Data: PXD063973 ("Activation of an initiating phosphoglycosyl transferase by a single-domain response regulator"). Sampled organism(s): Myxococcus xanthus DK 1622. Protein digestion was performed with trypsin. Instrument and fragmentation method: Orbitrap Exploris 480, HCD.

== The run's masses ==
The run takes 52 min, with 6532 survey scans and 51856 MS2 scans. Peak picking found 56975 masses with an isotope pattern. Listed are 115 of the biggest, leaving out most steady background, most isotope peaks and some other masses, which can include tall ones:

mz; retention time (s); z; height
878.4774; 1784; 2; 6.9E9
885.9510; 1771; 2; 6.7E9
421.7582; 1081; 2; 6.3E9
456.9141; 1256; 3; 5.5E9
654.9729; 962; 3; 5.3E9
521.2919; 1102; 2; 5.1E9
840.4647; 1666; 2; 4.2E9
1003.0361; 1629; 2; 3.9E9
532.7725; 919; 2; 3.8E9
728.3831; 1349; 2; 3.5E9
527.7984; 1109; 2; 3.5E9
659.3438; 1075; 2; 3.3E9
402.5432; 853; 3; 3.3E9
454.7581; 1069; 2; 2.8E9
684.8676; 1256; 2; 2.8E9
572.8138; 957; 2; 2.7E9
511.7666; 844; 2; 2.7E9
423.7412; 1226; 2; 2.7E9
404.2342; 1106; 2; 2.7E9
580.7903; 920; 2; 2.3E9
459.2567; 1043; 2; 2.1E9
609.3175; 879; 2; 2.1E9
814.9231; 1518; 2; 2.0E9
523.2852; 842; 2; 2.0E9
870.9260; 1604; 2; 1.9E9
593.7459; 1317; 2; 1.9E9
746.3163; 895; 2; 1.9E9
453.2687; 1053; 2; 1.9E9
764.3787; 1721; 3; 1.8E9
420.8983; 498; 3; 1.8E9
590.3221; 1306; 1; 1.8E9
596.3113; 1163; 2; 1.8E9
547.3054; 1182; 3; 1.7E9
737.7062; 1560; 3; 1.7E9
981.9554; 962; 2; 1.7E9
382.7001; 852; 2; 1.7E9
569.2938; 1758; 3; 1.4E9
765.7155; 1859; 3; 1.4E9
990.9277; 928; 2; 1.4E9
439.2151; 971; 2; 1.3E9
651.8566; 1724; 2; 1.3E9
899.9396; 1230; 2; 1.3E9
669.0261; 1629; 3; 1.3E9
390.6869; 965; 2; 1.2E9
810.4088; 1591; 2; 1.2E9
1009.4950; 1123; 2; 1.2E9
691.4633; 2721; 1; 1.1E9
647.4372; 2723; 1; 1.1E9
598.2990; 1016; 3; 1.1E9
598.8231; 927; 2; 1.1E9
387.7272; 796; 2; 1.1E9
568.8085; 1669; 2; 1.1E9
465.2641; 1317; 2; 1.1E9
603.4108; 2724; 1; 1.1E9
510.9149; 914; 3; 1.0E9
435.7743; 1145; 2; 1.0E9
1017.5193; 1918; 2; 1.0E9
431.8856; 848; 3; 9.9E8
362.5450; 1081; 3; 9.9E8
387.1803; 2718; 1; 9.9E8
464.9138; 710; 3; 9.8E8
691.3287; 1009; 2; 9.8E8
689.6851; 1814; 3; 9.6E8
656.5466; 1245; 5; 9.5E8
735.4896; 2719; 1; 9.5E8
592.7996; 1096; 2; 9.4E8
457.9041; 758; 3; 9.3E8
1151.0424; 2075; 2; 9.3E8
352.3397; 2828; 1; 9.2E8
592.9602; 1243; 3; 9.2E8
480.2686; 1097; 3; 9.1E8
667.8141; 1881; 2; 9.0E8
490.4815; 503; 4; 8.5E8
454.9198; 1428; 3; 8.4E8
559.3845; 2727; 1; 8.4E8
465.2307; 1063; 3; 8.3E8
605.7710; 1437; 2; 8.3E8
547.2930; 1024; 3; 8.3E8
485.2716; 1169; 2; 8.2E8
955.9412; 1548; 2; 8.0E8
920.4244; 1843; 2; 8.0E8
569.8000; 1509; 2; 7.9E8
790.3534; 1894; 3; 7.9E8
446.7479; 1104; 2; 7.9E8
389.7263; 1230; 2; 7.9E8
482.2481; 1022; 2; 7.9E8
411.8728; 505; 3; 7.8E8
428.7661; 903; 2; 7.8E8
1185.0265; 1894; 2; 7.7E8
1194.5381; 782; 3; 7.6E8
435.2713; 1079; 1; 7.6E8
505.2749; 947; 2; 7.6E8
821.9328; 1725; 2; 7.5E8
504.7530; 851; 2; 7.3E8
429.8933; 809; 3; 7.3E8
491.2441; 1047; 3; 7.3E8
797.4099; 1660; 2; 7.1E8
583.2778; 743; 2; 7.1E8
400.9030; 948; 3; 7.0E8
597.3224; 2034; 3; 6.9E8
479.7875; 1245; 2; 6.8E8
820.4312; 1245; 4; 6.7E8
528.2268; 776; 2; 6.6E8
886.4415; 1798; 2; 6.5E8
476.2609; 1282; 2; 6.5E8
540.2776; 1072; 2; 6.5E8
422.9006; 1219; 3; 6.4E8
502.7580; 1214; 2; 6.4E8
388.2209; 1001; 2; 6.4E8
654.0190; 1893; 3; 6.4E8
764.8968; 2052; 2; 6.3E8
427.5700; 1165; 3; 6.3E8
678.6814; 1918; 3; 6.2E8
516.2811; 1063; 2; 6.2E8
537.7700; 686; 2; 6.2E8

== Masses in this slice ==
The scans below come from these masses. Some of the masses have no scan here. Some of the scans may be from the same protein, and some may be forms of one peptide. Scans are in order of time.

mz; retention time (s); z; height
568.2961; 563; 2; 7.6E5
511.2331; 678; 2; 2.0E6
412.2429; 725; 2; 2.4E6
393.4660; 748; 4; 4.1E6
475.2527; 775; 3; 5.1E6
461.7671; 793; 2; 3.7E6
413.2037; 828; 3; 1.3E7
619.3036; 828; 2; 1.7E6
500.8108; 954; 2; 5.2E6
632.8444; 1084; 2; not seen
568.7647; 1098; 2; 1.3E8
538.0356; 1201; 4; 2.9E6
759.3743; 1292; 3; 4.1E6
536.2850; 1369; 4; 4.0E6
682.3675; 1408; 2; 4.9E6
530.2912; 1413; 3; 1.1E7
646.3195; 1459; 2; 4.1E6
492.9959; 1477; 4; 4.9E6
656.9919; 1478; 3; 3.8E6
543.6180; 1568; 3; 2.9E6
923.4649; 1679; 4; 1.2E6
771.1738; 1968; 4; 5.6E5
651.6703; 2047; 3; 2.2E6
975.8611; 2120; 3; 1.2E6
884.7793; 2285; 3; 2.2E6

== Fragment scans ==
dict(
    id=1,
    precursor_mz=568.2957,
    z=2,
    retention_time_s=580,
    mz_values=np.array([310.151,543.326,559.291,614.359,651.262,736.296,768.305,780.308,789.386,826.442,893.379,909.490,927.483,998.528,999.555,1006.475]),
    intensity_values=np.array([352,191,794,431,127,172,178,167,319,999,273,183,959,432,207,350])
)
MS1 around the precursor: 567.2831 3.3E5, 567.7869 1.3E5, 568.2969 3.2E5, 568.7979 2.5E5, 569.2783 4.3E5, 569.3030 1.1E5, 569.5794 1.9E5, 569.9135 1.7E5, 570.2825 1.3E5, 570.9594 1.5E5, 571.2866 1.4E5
Peaks accounted for: y8 at 826.442, y9 at 927.483, precursor-H2O²⁺ at 559.291, y10 at 998.528, y6 at 614.359, b3 at 310.151, y5 at 543.326
Matches:
* HATPDAPAVTR (confidence 99%)
Protein: Acyltransferase (MXAN_4028, Q1D566)

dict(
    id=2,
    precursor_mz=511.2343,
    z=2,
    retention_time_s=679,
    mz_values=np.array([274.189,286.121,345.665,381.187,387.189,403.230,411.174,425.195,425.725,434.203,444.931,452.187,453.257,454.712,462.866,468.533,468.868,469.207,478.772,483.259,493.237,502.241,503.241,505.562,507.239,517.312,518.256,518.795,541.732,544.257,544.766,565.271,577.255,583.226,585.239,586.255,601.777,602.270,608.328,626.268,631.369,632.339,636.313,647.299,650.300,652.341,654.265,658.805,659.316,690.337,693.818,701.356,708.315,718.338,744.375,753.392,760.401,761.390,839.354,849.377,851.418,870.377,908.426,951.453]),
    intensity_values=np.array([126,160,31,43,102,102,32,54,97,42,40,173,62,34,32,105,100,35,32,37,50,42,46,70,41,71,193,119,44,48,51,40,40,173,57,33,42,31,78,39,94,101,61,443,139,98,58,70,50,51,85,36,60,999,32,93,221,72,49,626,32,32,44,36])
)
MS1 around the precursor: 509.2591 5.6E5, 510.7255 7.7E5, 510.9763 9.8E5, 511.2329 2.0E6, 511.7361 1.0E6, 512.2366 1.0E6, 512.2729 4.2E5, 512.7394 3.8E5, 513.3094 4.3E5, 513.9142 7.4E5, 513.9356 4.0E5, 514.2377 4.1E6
Peaks accounted for: y6 at 718.338, y7 at 849.377, y5 at 647.299, y4 at 518.256, b3-H2O at 286.121, y2 at 274.189, y3 at 403.230, y7²⁺ at 425.195
Matches:
* ATMAEDEVR (confidence 99%)
Protein: Enoyl-CoA hydratase (HNV28_13080, A0A7Y4HFJ1)

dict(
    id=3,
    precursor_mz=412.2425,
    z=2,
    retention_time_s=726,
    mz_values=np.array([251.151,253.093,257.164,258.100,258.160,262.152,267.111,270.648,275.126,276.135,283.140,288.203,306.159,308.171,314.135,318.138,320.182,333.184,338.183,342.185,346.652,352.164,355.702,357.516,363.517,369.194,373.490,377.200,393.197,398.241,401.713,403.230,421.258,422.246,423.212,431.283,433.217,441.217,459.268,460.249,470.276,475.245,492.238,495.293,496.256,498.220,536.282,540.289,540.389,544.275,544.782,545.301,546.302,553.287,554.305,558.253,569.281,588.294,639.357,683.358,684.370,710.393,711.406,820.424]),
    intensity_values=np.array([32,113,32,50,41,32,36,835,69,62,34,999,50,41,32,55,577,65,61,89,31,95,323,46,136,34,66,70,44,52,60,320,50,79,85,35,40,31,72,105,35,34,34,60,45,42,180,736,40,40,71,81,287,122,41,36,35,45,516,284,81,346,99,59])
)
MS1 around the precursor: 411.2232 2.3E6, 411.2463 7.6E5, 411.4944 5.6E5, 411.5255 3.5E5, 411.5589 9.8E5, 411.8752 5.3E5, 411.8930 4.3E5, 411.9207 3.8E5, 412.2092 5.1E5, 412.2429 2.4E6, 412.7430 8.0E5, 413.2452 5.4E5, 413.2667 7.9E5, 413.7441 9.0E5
Peaks accounted for: y2 at 288.203, y4²⁺ at 270.648, y4 at 540.289, y5²⁺ at 320.182, y5 at 639.357, y6 at 710.393, y6²⁺ at 355.702, y3 at 403.230, b5 at 536.282, HD internal at 253.093, VHD internal at 352.164, b4 at 421.258, AVH internal at 308.171
Matches:
* LAVHDIR (confidence 70%)
* LAVHDLR (confidence 30%)
Mass alone cannot separate the I and L versions.
Protein: UDP-glucose 4-epimerase (galE, Q1D6M2)

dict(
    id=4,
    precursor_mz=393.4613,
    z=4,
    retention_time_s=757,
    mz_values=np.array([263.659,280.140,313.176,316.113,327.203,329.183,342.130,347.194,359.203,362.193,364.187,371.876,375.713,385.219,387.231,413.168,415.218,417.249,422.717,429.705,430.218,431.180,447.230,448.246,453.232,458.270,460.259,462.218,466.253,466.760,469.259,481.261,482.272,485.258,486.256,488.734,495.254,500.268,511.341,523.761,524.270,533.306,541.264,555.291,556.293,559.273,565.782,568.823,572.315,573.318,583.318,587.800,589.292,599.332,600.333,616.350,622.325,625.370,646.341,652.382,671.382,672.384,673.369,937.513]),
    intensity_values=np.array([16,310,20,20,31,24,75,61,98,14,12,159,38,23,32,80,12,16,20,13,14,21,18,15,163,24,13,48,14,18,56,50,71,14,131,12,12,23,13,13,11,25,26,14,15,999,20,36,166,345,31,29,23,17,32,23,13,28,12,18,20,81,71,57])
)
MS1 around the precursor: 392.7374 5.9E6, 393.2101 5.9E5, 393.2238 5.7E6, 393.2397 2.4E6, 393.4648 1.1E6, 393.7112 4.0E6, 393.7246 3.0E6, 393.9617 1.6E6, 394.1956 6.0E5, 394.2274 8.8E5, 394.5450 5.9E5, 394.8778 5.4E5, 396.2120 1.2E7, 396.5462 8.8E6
Peaks accounted for: -
Matches: unidentified
Seems to contain ions of: IVNVPSR, charge 2, m/z 392.74; its peaks: b3 at 327.203, y3 at 359.203, y4 at 458.270, y5 at 572.315, y6 at 671.382

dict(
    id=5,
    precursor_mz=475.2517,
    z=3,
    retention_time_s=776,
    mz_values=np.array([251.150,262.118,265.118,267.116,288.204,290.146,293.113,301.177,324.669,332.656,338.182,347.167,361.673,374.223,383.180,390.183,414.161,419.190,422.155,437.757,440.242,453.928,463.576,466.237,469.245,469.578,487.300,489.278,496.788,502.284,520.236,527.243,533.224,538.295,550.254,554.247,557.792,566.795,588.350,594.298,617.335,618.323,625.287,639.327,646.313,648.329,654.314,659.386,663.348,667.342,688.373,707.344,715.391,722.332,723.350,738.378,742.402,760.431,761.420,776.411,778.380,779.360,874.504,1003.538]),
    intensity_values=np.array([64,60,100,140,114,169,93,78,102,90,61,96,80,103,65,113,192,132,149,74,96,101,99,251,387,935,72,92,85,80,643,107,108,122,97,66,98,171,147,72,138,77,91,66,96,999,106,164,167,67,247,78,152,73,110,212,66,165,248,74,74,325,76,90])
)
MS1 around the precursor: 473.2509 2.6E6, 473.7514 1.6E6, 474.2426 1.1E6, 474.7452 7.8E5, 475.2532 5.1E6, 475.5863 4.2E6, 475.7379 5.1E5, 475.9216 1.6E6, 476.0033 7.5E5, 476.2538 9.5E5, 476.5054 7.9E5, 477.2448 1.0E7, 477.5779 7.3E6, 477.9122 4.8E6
Peaks accounted for: y5 at 648.329, precursor-NH3³⁺ at 469.578, y4 at 520.236, precursor-H2O³⁺ at 469.245, y6 at 761.420, y9²⁺ at 566.795, y2 at 290.146, b5 at 663.348, YEE internal at 422.155, b4-NH3²⁺ at 267.116, y3 at 419.190, b4-NH3 at 533.224, y5²⁺ at 324.669, YE-CO internal at 265.118, y9-H2O²⁺ at 557.792, b4 at 550.254, b5-NH3 at 646.313, YE internal at 293.113, y8 at 1003.538, y8²⁺ at 502.284, y7 at 874.504, b6 at 776.411, y7²⁺ at 437.757, y10-H2O²⁺ at 639.327
Matches:
* KYEEILKTEDR (confidence 99%)
Protein: Enoyl-CoA hydratase (HNV28_13080, A0A7Y4HFJ1)
Probable co-eluting peptide: GIGPAYEDK, charge 2, m/z 475.23; its peaks: y4 at 554.247, y5 at 625.287, y6 at 722.332, y7 at 779.360

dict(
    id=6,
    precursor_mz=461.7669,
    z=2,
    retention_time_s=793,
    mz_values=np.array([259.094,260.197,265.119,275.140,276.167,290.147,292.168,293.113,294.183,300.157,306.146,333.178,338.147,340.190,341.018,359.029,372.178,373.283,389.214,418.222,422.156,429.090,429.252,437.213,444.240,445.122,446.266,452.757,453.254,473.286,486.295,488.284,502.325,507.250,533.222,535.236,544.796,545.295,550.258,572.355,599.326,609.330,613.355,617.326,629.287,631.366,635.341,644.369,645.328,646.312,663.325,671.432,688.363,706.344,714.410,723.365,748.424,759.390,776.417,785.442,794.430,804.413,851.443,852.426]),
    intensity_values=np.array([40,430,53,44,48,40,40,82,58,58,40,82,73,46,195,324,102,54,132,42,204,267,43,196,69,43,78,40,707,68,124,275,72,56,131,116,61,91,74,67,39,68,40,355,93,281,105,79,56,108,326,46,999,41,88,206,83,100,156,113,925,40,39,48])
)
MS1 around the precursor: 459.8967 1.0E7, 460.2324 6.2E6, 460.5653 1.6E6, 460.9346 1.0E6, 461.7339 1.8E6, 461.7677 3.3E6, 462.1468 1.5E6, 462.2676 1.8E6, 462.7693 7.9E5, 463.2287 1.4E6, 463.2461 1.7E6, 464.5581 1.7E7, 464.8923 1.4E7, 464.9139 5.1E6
Against scan 5, this peptide measures about 501.21 Da lighter. Recurring here: that scan's b4 and b6. Moved by the same mass: that scan's y7 to 373.283 (y3 here), y8 to 502.325 (y4 here).
Peaks accounted for: y6 at 794.430, precursor-NH3²⁺ at 453.254, y2 at 260.197, b5 at 663.325, y5 at 631.366, YEE internal at 422.156, b6 at 776.417, b4-NH3 at 533.222, b5-NH3 at 646.312, a5 at 635.341, EEI internal at 372.178, b6-NH3 at 759.390, a6 at 748.424, b4 at 550.258, y4 at 502.325, b5-H2O at 645.328, y3 at 373.283, b2-NH3 at 275.140, precursor-H2O²⁺ at 452.757, y5-H2O at 613.355, b2 at 292.168
Matches:
* KYEEILK (confidence 99%)
Protein: Enoyl-CoA hydratase (HNV28_13080, A0A7Y4HFJ1)

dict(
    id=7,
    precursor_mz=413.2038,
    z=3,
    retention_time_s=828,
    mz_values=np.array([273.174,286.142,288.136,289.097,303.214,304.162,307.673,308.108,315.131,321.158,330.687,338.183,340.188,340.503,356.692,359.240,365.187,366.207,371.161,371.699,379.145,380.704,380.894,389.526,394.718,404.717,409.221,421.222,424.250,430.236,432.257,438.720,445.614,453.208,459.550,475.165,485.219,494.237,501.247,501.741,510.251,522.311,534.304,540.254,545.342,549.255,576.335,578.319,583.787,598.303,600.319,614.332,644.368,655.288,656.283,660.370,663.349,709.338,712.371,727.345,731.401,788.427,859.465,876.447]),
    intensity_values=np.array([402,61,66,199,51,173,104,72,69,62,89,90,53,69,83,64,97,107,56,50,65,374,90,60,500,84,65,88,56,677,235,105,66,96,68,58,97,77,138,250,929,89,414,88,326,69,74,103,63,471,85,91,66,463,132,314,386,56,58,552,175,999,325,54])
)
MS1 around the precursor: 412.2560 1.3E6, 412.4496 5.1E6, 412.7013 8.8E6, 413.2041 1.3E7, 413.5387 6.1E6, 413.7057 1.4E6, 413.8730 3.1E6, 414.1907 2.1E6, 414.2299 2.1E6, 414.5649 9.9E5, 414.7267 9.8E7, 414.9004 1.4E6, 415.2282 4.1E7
Peaks accounted for: y7 at 788.427, y9²⁺ at 510.251, y8²⁺ at 430.236, y7²⁺ at 394.718, y4²⁺ at 273.174, y4 at 545.342, y8 at 859.465, y5 at 660.370, y9-NH3²⁺ at 501.741, y3 at 432.257, C(+57.02)AG internal at 289.097, y6 at 731.401, y2 at 304.162, y9-H2O²⁺ at 501.247, y6²⁺ at 366.207, y5²⁺ at 330.687, FC(+57.02) internal at 308.108, AGAD internal at 315.131, y9³⁺ at 340.503, b3 at 379.145, y10²⁺ at 583.787, y10³⁺ at 389.526
Matches:
* AFC(+57.02)AGADLKER (confidence 99%)
Protein: Enoyl-CoA hydratase (HNV28_13080, A0A7Y4HFJ1)

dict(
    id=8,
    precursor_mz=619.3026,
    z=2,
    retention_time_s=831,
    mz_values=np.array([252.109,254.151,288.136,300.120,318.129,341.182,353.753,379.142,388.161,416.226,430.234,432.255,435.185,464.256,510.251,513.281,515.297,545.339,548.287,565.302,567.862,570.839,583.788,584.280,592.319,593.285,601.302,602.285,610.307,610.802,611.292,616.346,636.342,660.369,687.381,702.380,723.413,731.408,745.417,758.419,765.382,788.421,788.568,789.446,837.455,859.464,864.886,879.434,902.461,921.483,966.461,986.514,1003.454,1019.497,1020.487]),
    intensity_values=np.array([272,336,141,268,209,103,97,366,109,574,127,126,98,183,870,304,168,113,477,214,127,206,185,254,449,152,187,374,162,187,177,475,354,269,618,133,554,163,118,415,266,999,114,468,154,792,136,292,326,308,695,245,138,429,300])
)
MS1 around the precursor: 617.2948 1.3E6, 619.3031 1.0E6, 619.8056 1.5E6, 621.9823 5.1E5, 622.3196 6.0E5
The same neutral mass as scan 7, in a different charge state and at about the same time. The peaks in common include scan 7's y4, y5, y6, y7, y8, y8²⁺, y9²⁺ and y10²⁺.
Peaks accounted for: y7 at 788.421, y9²⁺ at 510.251, y8 at 859.464, y9 at 1019.497, b3 at 379.142, y5 at 660.369, precursor-NH3²⁺ at 610.802, y10²⁺ at 583.788, y6 at 731.408, precursor-H2O²⁺ at 610.307, y8²⁺ at 430.234, y3 at 432.255, y4 at 545.339
Matches:
* AFC(+57.02)AGADLKER (confidence 99%)
Protein: Enoyl-CoA hydratase (HNV28_13080, A0A7Y4HFJ1)

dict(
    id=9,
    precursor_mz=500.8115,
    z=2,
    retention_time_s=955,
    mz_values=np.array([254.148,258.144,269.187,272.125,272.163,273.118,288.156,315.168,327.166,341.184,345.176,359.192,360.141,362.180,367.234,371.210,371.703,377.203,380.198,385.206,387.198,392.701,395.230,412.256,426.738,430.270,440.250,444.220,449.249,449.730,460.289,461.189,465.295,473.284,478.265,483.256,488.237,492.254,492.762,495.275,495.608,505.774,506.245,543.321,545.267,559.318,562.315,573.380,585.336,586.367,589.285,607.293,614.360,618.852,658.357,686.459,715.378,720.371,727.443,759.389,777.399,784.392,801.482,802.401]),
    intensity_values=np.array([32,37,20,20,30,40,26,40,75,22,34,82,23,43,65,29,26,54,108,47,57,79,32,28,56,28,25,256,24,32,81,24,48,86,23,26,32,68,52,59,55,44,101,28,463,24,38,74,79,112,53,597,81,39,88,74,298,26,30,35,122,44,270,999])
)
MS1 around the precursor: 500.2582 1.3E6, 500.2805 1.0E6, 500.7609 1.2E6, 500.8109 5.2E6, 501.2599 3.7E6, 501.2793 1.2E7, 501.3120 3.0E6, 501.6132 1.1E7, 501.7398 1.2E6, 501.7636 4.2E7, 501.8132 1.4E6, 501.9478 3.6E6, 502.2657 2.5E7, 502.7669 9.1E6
Peaks accounted for: y7 at 801.482, y4 at 460.289, y5 at 573.380, y6 at 686.459, y8²⁺ at 465.295, b3 at 315.168
Matches:
* AKDLILTAR (confidence 90%)
Protein: Enoyl-CoA hydratase (HNV28_13080, A0A7Y4HFJ1)
Probable co-eluting peptide: SLSGLTGPDR, charge 2, m/z 501.76; its peaks: b3 at 288.156, b4 at 345.176, y3 at 387.198, y4 at 444.220, y5 at 545.267, y6 at 658.357, y7 at 715.378

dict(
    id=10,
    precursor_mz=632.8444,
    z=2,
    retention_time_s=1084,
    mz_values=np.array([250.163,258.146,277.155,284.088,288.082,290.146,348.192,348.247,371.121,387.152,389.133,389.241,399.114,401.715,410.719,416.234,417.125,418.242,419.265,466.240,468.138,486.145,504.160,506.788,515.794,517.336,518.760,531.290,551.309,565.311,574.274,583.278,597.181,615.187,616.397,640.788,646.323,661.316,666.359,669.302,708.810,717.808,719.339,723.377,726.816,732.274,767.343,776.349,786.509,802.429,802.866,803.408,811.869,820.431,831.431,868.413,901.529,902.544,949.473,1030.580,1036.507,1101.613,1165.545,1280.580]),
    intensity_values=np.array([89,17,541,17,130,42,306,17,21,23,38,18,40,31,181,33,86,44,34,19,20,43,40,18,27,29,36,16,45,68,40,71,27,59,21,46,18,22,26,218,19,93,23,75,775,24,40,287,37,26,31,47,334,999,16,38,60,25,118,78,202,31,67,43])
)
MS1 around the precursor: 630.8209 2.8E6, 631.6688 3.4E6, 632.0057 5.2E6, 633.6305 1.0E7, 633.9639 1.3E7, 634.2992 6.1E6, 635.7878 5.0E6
Peaks accounted for: y9 at 1030.580, y8 at 901.529, y10²⁺ at 551.309, y7 at 786.509, y10 at 1101.613, y4 at 517.336, y9²⁺ at 515.794, y5 at 616.397, y3 at 389.241, y9-H2O²⁺ at 506.788, y2-H2O at 258.146
Matches:
* YAEDGLVKLEK (confidence 90%)
Protein: Uncharacterized protein (MXAN_3368, Q1D708)

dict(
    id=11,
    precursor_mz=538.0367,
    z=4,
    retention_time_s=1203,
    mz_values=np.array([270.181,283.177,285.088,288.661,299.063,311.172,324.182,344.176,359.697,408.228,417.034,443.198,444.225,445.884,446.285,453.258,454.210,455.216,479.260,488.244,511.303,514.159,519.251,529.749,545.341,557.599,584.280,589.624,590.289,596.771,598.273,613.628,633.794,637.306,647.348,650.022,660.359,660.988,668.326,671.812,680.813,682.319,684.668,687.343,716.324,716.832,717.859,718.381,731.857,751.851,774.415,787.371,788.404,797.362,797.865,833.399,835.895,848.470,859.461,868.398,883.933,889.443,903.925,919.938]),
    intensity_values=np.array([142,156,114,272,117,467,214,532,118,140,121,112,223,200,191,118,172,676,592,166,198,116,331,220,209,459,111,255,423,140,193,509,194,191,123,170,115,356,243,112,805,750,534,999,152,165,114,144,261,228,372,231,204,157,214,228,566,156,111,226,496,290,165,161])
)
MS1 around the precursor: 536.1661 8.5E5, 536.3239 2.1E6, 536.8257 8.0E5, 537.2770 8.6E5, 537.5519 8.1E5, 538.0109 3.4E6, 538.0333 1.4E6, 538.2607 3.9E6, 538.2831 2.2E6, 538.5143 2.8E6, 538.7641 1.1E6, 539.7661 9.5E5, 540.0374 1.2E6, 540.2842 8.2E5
Relative to scan 8, the neutral mass is about 911.53 Da heavier. Recurring here: that scan's y4, y5 and y8.
Peaks accounted for: y17²⁺ at 883.933, y13-H2O²⁺ at 731.857, y17³⁺ at 589.624, y16²⁺ at 833.399, y4 at 545.341, b13-NH3²⁺ at 637.306, b3 at 270.181, y5 at 660.359, y8 at 859.461
Matches:
* AVVITGAGDKAFC(+57.02)AGADLKER (confidence 90%)
Protein: Enoyl-CoA hydratase (HNV28_13080, A0A7Y4HFJ1)

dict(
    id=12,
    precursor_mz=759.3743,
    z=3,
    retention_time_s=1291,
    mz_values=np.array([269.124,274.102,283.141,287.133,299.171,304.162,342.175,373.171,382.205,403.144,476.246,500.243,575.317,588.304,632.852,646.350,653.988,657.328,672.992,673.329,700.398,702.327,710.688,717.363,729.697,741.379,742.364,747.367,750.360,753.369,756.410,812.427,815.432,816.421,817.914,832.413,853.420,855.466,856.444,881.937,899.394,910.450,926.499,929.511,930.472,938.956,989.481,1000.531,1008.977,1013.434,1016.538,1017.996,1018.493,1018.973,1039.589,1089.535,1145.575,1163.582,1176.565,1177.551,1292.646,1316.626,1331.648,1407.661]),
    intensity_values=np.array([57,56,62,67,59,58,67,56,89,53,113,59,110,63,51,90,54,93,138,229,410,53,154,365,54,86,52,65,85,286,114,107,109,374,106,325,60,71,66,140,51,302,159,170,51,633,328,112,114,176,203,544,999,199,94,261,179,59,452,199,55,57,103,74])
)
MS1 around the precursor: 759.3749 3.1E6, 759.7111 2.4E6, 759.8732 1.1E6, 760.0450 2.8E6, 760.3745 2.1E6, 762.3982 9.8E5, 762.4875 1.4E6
Peaks accounted for: y20²⁺ M+1 at 1018.493, y18²⁺ at 938.956, y20²⁺ at 1017.996, y6 at 700.398, y19²⁺ at 989.481, y17²⁺ at 910.450, precursor-H2O³⁺ at 753.369, y10-H2O at 1145.575, y8-NH3 at 926.499, y16²⁺ at 881.937, y20-H2O²⁺ at 1008.977, y9 at 1000.531, y7 at 815.432, y14²⁺ at 817.914, b5-H2O at 382.205, y12 at 1407.661, y2-NH3 at 287.133, y15²⁺ at 853.420, b4 at 299.171, y2 at 304.162, y11 at 1292.646
Matches:
* AGLGTGGGANLDEYGKDPSLVER (confidence 99%)
Protein: Acyltransferase (MXAN_4028, Q1D566)

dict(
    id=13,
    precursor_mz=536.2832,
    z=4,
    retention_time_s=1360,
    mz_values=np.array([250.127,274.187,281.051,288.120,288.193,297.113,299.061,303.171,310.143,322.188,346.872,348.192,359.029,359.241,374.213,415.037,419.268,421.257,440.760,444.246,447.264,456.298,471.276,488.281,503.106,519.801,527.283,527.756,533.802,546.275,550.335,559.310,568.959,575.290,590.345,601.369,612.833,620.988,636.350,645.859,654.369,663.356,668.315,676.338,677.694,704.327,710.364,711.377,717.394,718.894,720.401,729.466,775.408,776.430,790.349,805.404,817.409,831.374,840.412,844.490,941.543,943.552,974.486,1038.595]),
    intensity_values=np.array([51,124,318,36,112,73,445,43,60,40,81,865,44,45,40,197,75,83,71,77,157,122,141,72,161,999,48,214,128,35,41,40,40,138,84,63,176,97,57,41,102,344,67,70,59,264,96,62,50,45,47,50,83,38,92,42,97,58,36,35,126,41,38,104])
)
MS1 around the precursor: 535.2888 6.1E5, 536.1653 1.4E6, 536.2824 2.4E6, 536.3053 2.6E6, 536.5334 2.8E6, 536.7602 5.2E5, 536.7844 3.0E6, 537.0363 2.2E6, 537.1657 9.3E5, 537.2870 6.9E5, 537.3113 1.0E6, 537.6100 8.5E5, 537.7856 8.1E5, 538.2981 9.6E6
Peaks accounted for: y9²⁺ at 519.801, y12²⁺ at 663.356, b6 at 704.327, y11²⁺ at 612.833, y8²⁺ at 471.276, b5 at 575.290, y8 at 941.543, y9 at 1038.595, b7 at 817.409, y14-H2O²⁺ at 775.408, y9³⁺ at 346.872, b4 at 444.246, y4 at 488.281, a6 at 676.338, y5 at 601.369, y13-NH3²⁺ at 711.377, PPD internal at 310.143, y6 at 729.466, y3 at 359.241, TGE internal at 288.120, y7 at 844.490
Matches:
* KISDMELTGEPPDKIELAR (confidence 99%)
Protein: Uncharacterized protein (MXAN_3368, Q1D708)

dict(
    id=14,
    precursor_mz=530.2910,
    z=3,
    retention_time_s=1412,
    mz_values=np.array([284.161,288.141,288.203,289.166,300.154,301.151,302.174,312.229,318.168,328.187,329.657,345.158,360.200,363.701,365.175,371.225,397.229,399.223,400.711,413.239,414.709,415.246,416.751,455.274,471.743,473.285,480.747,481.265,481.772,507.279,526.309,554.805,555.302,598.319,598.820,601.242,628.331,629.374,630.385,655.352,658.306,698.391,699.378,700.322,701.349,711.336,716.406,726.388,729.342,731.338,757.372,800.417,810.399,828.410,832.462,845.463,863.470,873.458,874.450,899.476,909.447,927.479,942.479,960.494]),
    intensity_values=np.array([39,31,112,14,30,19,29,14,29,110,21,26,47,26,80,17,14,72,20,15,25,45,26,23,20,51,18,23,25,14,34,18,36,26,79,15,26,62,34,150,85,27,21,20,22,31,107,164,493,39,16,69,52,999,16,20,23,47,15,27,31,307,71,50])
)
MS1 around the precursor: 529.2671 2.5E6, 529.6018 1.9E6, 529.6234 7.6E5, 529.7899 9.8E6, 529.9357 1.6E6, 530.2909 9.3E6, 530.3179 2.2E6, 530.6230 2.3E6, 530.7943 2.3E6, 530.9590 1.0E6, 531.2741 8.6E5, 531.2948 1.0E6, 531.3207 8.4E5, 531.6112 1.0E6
Peaks accounted for: b7 at 726.388, b6 at 655.352, y7 at 716.406, b9-H2O at 942.479, y6 at 629.374, y4 at 473.285, b9 at 960.494, y3 at 360.200, b8 at 873.458, b5 at 526.309, y7-H2O at 698.391, b7²⁺ at 363.701, y8 at 863.470, b4 at 455.274, y7-NH3 at 699.378, y8-H2O at 845.463, b9-H2O²⁺ at 471.743, b9²⁺ at 480.747, y2 at 289.166
Matches:
* RINAAEAFSVGLANR (confidence 99%)
Protein: Enoyl-CoA hydratase (HNV28_13080, A0A7Y4HFJ1)

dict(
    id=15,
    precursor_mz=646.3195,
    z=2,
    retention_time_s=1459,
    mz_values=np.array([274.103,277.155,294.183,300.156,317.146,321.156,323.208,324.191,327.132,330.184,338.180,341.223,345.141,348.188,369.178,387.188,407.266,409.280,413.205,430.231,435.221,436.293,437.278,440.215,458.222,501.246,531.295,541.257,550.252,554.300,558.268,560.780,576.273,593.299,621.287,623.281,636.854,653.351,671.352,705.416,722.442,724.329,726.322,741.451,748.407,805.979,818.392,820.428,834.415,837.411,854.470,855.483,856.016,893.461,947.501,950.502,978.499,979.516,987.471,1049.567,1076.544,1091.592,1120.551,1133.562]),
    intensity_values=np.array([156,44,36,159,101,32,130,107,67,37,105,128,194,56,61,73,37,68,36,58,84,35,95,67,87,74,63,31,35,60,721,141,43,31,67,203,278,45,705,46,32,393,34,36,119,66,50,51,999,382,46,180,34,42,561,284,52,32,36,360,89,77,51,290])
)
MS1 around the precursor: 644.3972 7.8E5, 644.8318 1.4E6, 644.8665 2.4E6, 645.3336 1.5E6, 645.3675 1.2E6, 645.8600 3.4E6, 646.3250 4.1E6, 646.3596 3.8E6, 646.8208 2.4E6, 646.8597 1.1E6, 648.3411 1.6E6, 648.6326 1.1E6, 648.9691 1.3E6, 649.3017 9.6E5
Peaks accounted for: y6 at 834.415, y4 at 558.268, y5 at 671.352, y7 at 947.501, y9 at 1133.562, b4 at 345.141, GEL internal at 300.156, SGE internal at 274.103, y2 at 338.180, a4 at 317.146, y8 at 1076.544, b5 at 458.222, y3 at 501.246, SGEL internal at 387.188, b5-H2O at 440.215, b4-H2O at 327.132, b6 at 621.287, a5 at 430.231, LY internal at 277.155, y2-NH3 at 321.156
Matches:
* ASGELYLGYYR (confidence 99%)
Protein: UDP-glucose 4-epimerase (galE, Q1D6M2)
Probable co-eluting peptide: QIVIITGMSGSGK, charge 2, m/z 645.86; its peaks: y4 at 348.188, y5 at 435.221, y7 at 623.281, y8 at 724.329, y9 at 837.411, y10 at 950.502, y11 at 1049.567

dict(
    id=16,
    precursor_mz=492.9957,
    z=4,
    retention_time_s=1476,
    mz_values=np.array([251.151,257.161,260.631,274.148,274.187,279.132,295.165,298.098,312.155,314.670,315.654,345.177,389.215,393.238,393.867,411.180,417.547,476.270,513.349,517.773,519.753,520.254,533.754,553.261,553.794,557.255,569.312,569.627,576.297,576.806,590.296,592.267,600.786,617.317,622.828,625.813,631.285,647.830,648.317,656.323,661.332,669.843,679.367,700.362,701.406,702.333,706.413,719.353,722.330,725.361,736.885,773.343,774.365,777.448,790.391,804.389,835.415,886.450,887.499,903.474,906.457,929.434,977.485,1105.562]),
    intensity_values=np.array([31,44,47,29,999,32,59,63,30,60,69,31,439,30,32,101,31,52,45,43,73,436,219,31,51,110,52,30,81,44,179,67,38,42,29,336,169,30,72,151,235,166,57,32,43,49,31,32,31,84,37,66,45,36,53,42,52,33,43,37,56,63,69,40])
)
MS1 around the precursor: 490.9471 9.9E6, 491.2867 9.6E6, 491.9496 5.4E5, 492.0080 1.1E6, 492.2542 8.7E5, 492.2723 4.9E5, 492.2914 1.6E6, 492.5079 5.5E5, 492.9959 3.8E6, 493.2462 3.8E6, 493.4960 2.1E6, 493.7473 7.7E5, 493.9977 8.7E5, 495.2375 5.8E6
Peaks accounted for: y2 at 274.187, y3 at 389.215, y4 at 520.254, b11²⁺ at 625.813, b12²⁺ at 661.332, b9²⁺ at 533.754, b10²⁺ at 590.296, y5-NH3 at 631.285, b6 at 656.323, b5 at 557.255, LC(+57.02)H internal at 411.180, b13²⁺ at 725.361, y5 at 648.317, y5-H2O²⁺ at 315.654, y10-NH3²⁺ at 592.267, b8 at 929.434, C(+57.02)H internal at 298.098, y7 at 790.391, y6-NH3 at 702.333, y4²⁺ at 260.631, y2-NH3 at 257.161, y14-NH3²⁺ at 804.389, y10²⁺ at 600.786, y8 at 903.474, y8-NH3 at 886.450, b10³⁺ at 393.867, b5²⁺ at 279.132, y6 at 719.353, b11³⁺ at 417.547, b3 at 345.177, HL internal at 251.151, PDVLC(+57.02)H internal at 722.330, PDV internal at 312.155
Matches:
* SEKPDVLC(+57.02)HLAAQMDVR (confidence 99%)
Protein: UDP-glucose 4-epimerase (galE, Q1D6M2)

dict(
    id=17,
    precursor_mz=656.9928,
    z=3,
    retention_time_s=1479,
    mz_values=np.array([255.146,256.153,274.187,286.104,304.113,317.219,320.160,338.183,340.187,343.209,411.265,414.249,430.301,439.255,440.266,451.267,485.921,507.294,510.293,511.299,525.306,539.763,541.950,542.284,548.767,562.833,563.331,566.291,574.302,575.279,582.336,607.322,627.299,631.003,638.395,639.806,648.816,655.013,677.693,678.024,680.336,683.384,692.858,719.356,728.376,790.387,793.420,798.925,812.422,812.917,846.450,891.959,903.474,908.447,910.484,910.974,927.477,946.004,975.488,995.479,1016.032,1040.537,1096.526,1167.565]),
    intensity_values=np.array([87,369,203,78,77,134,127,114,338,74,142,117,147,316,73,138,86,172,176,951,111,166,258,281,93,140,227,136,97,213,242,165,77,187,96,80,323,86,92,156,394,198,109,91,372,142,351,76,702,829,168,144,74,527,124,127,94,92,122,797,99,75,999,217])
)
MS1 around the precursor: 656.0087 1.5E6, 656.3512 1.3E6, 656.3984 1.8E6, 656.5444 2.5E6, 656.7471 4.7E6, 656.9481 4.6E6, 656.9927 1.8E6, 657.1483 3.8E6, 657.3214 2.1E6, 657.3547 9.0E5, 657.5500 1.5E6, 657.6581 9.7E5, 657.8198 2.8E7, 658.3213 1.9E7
The same neutral mass as scan 16, at another charge and at about the same time. Recurring here: that scan's y2, y6, y7 and y8.
Peaks accounted for: y14²⁺ at 812.917, y11-NH3²⁺ at 648.816, y2 at 274.187, y7 at 790.387, y6 at 719.356, y9 at 1040.537, y8 at 903.474
Matches:
* SEKPDVLC(+57.02)HLAAQMDVR (confidence 90%)
Protein: UDP-glucose 4-epimerase (galE, Q1D6M2)
Probable co-eluting peptide: FATSDLNDLYR, charge 2, m/z 657.82; its peaks: b3 at 320.160, y2 at 338.183, y3 at 451.267, y4 at 566.291, y5 at 680.336, y6 at 793.420, y7 at 908.447, y8 at 995.479, y9 at 1096.526, y10 at 1167.565

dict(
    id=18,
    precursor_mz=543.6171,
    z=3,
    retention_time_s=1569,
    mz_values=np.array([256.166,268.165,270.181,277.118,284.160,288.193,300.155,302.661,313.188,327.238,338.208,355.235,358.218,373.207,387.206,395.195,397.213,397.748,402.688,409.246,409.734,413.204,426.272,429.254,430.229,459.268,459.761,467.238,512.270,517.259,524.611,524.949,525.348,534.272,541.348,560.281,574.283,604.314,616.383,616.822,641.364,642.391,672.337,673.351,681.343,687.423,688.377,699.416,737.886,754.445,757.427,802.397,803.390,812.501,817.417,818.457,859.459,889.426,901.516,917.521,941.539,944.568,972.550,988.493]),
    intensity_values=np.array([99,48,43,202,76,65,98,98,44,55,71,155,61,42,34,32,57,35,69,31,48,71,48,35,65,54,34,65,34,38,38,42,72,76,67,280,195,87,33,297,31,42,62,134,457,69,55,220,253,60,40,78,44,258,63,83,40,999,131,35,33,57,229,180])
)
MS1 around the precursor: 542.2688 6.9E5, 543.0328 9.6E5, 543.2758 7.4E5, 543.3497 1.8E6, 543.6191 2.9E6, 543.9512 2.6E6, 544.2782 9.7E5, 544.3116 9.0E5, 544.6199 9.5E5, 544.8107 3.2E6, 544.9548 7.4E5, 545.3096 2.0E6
Peaks accounted for: y11²⁺ at 681.343, y10²⁺ at 616.822, y9²⁺ at 560.281, y12²⁺ at 737.886, y5²⁺ at 302.661, y5 at 604.314, y8²⁺ at 467.238, y11-H2O²⁺ at 672.337, b3 at 268.165, y13³⁺ M+1 at 524.949, y13³⁺ at 524.611
Matches:
* GPIEIWTIDGESRR (confidence 90%)
Protein: Enoyl-CoA hydratase (HNV28_13080, A0A7Y4HFJ1)

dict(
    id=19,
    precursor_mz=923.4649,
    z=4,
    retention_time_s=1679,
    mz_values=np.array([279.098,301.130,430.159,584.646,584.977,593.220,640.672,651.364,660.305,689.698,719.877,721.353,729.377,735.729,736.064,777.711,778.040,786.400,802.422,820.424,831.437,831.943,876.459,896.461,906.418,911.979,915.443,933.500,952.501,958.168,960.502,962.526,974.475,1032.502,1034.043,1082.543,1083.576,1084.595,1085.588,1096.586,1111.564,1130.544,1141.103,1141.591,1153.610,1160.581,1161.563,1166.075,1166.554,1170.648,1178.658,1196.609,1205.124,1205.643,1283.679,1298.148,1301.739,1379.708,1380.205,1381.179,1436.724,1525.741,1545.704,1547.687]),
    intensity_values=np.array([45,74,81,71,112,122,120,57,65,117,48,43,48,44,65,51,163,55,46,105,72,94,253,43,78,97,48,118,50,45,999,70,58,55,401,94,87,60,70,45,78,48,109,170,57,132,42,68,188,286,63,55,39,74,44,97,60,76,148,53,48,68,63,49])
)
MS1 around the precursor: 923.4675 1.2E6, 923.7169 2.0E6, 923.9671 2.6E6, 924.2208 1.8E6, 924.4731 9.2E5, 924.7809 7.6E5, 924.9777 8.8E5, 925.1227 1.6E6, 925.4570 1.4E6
Peaks accounted for: y18²⁺ at 960.502, y19²⁺ at 1034.043, y16²⁺ at 876.459, y18³⁺ at 640.672, b10 at 933.500, y19³⁺ at 689.698, y16³⁺ M+1 at 584.977, y21²⁺ at 1141.103, b9 at 820.424, y24²⁺ at 1298.148, y17²⁺ at 911.979, y20²⁺ at 1083.576, GEQD internal at 430.159, y16³⁺ at 584.646, b15 at 1525.741, y12 at 1301.739, b12 at 1153.610, y12²⁺ at 651.364, y22-NH3²⁺ at 1196.609, b26³⁺ at 915.443, b9-H2O at 802.422, b11 at 1096.586, y22²⁺ at 1205.124
Matches:
* VIFSSTGGAIYGEQDVFPAPESHPTRPISPYGVSK (confidence 90%)
Protein: UDP-glucose 4-epimerase (galE, Q1D6M2)

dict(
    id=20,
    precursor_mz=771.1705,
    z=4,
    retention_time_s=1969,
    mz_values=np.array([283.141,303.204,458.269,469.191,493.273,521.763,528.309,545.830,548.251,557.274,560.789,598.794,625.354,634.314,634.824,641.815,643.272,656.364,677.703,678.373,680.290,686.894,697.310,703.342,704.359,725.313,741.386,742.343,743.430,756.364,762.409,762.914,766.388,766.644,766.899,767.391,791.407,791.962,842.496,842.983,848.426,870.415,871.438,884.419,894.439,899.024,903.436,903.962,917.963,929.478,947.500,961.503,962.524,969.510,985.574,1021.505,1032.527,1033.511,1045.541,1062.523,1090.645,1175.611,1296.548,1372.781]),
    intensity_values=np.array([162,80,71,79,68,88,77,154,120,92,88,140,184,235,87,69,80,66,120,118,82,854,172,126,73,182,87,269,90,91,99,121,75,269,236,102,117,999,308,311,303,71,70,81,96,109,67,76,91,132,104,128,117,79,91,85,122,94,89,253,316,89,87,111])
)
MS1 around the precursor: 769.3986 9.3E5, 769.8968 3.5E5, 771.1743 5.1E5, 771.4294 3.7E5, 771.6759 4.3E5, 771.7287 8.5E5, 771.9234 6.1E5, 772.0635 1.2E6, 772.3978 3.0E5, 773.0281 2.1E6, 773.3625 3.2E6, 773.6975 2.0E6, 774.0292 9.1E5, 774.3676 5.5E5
Peaks accounted for: y16²⁺ at 791.962, y14²⁺ at 686.894, y11 at 1090.645, y17²⁺ at 842.496, PGQ internal at 283.141, y11²⁺ at 545.830, y14-NH3²⁺ at 678.373, y14 at 1372.781, y18²⁺ at 899.024, y28³⁺ at 947.500, y15²⁺ at 743.430, b4-NH3 at 469.191, y16³⁺ at 528.309, y14³⁺ at 458.269, PLPGQ internal at 493.273
Matches:
* QLEDLESNLATALTPLPGQPGAAGILAHKR (confidence 60%)
Protein: Uncharacterized protein (MXAN_3368, Q1D708), if the peptide is right

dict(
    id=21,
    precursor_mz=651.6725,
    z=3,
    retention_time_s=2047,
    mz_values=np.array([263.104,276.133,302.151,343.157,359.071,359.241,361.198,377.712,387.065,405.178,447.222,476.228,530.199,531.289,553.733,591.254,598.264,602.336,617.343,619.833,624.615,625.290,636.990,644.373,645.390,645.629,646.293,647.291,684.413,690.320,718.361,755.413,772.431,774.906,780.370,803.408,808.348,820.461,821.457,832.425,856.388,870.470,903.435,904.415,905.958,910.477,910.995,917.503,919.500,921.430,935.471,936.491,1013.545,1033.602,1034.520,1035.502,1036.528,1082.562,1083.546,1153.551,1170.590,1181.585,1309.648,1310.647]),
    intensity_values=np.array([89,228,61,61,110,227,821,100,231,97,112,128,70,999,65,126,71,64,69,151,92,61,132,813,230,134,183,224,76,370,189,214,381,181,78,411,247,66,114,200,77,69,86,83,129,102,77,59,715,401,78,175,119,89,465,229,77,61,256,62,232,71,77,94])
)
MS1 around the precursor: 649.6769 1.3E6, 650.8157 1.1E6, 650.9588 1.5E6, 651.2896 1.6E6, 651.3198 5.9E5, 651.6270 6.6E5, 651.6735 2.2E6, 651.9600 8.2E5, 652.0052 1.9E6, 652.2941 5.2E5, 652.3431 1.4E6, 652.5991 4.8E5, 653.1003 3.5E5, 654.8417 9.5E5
Peaks accounted for: y5 at 531.289, y6 at 644.373, y8 at 919.500, b9 at 1034.520, b8 at 921.430, y7 at 772.431, b7 at 808.348, FQ internal at 276.133, y3 at 359.241, y7-NH3 at 755.413, y7-H2O²⁺ at 377.712, b11 M+1 at 1310.647, b11 at 1309.648, b10 at 1181.585
Matches:
* AKESYNDLIFQLGDLAR (confidence 90%)
Protein: Uncharacterized protein (MXAN_3368, Q1D708)

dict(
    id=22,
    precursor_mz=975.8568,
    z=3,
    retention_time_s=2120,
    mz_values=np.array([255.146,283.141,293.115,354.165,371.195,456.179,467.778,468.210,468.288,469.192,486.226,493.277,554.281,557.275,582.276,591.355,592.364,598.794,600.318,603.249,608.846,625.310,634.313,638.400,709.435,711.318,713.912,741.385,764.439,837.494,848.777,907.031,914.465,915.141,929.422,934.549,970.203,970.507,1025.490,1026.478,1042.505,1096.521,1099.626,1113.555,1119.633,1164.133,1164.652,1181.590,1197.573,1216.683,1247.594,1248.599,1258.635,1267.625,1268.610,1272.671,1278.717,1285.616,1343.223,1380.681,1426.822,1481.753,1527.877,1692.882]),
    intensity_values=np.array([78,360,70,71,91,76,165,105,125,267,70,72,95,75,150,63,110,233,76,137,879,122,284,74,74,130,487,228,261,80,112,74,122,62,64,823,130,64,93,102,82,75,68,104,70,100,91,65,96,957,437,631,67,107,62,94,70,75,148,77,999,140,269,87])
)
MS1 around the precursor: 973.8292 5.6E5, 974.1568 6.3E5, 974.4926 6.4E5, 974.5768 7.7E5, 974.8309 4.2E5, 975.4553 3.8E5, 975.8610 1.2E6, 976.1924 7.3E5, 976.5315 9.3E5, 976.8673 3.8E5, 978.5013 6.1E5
Peaks accounted for: y15 at 1426.822, y13 at 1216.683, y13²⁺ at 608.846, y10 at 934.549, y15²⁺ at 713.912, PGQ internal at 283.141, y16 at 1527.877, b4-NH3 at 469.192, y16²⁺ at 764.439, y10²⁺ at 467.778, b5-NH3 at 582.276, b14-H2O at 1481.753, precursor-NH3³⁺ at 970.203, b6-NH3 at 711.318, y4 at 468.288, b12-H2O at 1267.625, b4-H2O at 468.210, b10 at 1113.555, y24²⁺ at 1164.133, b11-NH3 at 1197.573, b9-NH3 at 1025.490, b3 at 371.195, b16-NH3 at 1692.882, b9 at 1042.505, y9 at 837.494, b13-H2O at 1380.681, b12 at 1285.616, b10-NH3 at 1096.521, y7 at 709.435, y19²⁺ at 907.031, y6 at 638.400, PLPGQ internal at 493.277, b3-NH3 at 354.165, b4 at 486.226, y12 at 1119.633, y23²⁺ at 1099.626, b8 at 929.422, b12-NH3 at 1268.610
Matches:
* QLEDLESNLATALTPLPGQPGAAGILAHK (confidence 99%)
Protein: Uncharacterized protein (MXAN_3368, Q1D708)

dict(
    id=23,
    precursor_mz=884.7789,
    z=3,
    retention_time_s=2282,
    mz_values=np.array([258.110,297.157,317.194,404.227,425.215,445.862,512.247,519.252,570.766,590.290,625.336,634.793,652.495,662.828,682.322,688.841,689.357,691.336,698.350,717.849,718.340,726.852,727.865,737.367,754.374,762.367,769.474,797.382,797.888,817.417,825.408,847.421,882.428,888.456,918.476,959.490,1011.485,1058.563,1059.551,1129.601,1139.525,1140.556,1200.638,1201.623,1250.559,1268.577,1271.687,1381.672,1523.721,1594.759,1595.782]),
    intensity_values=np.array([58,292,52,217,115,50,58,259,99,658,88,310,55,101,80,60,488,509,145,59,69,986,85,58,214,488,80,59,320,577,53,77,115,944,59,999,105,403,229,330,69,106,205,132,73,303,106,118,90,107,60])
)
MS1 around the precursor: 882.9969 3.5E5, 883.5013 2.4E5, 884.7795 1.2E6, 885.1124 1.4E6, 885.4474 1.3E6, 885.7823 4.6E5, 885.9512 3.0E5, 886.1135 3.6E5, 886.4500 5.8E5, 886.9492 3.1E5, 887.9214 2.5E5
Peaks accounted for: y10 at 959.490, y9 at 888.456, y6 at 590.290, y8 at 817.417, y7 at 689.357, y11 at 1058.563, y12 at 1129.601, b12 at 1268.577, b4 at 297.157, y5 at 519.252, y4 at 404.227, b8 at 754.374, y13 at 1200.638, b13 at 1381.672, b5 at 425.215, b9 at 882.428, b16 at 1594.759, y14 at 1271.687, b10 at 1011.485, b15 at 1523.721, b7 at 625.336, b12-H2O at 1250.559, b11 at 1139.525, b6 at 512.247, EQ internal at 258.110, y3 at 317.194
Matches:
* GAPAQSLEQEQELAAAVAAQVADSAAR (confidence 99%)
Protein: Acyltransferase (MXAN_4028, Q1D566)

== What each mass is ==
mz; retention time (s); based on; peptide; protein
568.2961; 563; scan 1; HATPDAPAVTR; Acyltransferase (Q1D566)
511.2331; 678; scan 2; ATMAEDEVR; Enoyl-CoA hydratase (A0A7Y4HFJ1)
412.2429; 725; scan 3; LAVHDIR (I or L uncertain); galE
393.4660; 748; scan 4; unknown; -
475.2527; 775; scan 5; KYEEILKTEDR; Enoyl-CoA hydratase (A0A7Y4HFJ1)
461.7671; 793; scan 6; KYEEILK; Enoyl-CoA hydratase (A0A7Y4HFJ1)
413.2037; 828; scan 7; AFC(+57.02)AGADLKER; Enoyl-CoA hydratase (A0A7Y4HFJ1)
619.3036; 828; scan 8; AFC(+57.02)AGADLKER; Enoyl-CoA hydratase (A0A7Y4HFJ1)
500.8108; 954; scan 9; AKDLILTAR; Enoyl-CoA hydratase (A0A7Y4HFJ1)
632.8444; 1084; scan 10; YAEDGLVKLEK; Uncharacterized protein (Q1D708)
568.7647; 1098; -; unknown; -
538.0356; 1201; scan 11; AVVITGAGDKAFC(+57.02)AGADLKER; Enoyl-CoA hydratase (A0A7Y4HFJ1)
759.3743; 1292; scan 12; AGLGTGGGANLDEYGKDPSLVER; Acyltransferase (Q1D566)
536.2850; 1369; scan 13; KISDMELTGEPPDKIELAR; Uncharacterized protein (Q1D708)
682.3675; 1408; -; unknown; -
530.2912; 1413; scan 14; RINAAEAFSVGLANR; Enoyl-CoA hydratase (A0A7Y4HFJ1)
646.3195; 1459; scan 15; ASGELYLGYYR; galE
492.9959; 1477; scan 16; SEKPDVLC(+57.02)HLAAQMDVR; galE
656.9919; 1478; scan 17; SEKPDVLC(+57.02)HLAAQMDVR; galE
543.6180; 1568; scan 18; GPIEIWTIDGESRR; Enoyl-CoA hydratase (A0A7Y4HFJ1)
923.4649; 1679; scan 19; VIFSSTGGAIYGEQDVFPAPESHPTRPISPYGVSK; galE
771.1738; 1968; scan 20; QLEDLESNLATALTPLPGQPGAAGILAHKR (uncertain); Uncharacterized protein (Q1D708), if the peptide is right
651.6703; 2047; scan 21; AKESYNDLIFQLGDLAR; Uncharacterized protein (Q1D708)
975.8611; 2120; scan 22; QLEDLESNLATALTPLPGQPGAAGILAHK; Uncharacterized protein (Q1D708)
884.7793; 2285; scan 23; GAPAQSLEQEQELAAAVAAQVADSAAR; Acyltransferase (Q1D566)

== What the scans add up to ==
- Scans 1, 12 and 23: 3 peptides of Acyltransferase (MXAN_4028, Q1D566). These scans cover residues 156-182, 192-202 and 318-340 of its 573 residues.
- Scans 2, 5, 6, 7, 8, 9, 11, 14 and 18: 8 peptides of Enoyl-CoA hydratase (HNV28_13080, A0A7Y4HFJ1). These scans cover residues 10-23, 49-78, 156-179 and 230-240 of its 258 residues.
- Scans 3, 15, 16, 17 and 19: 4 peptides of UDP-glucose 4-epimerase (galE, Q1D6M2). These scans cover residues 47-53, 63-79 and 111-156 of its 314 residues.
- Scans 10, 13, 21 and 22: 4 peptides of Uncharacterized protein (MXAN_3368, Q1D708). These scans cover residues 2-18, 110-139 and 155-183 of its 256 residues. Scan 20 may belong here too.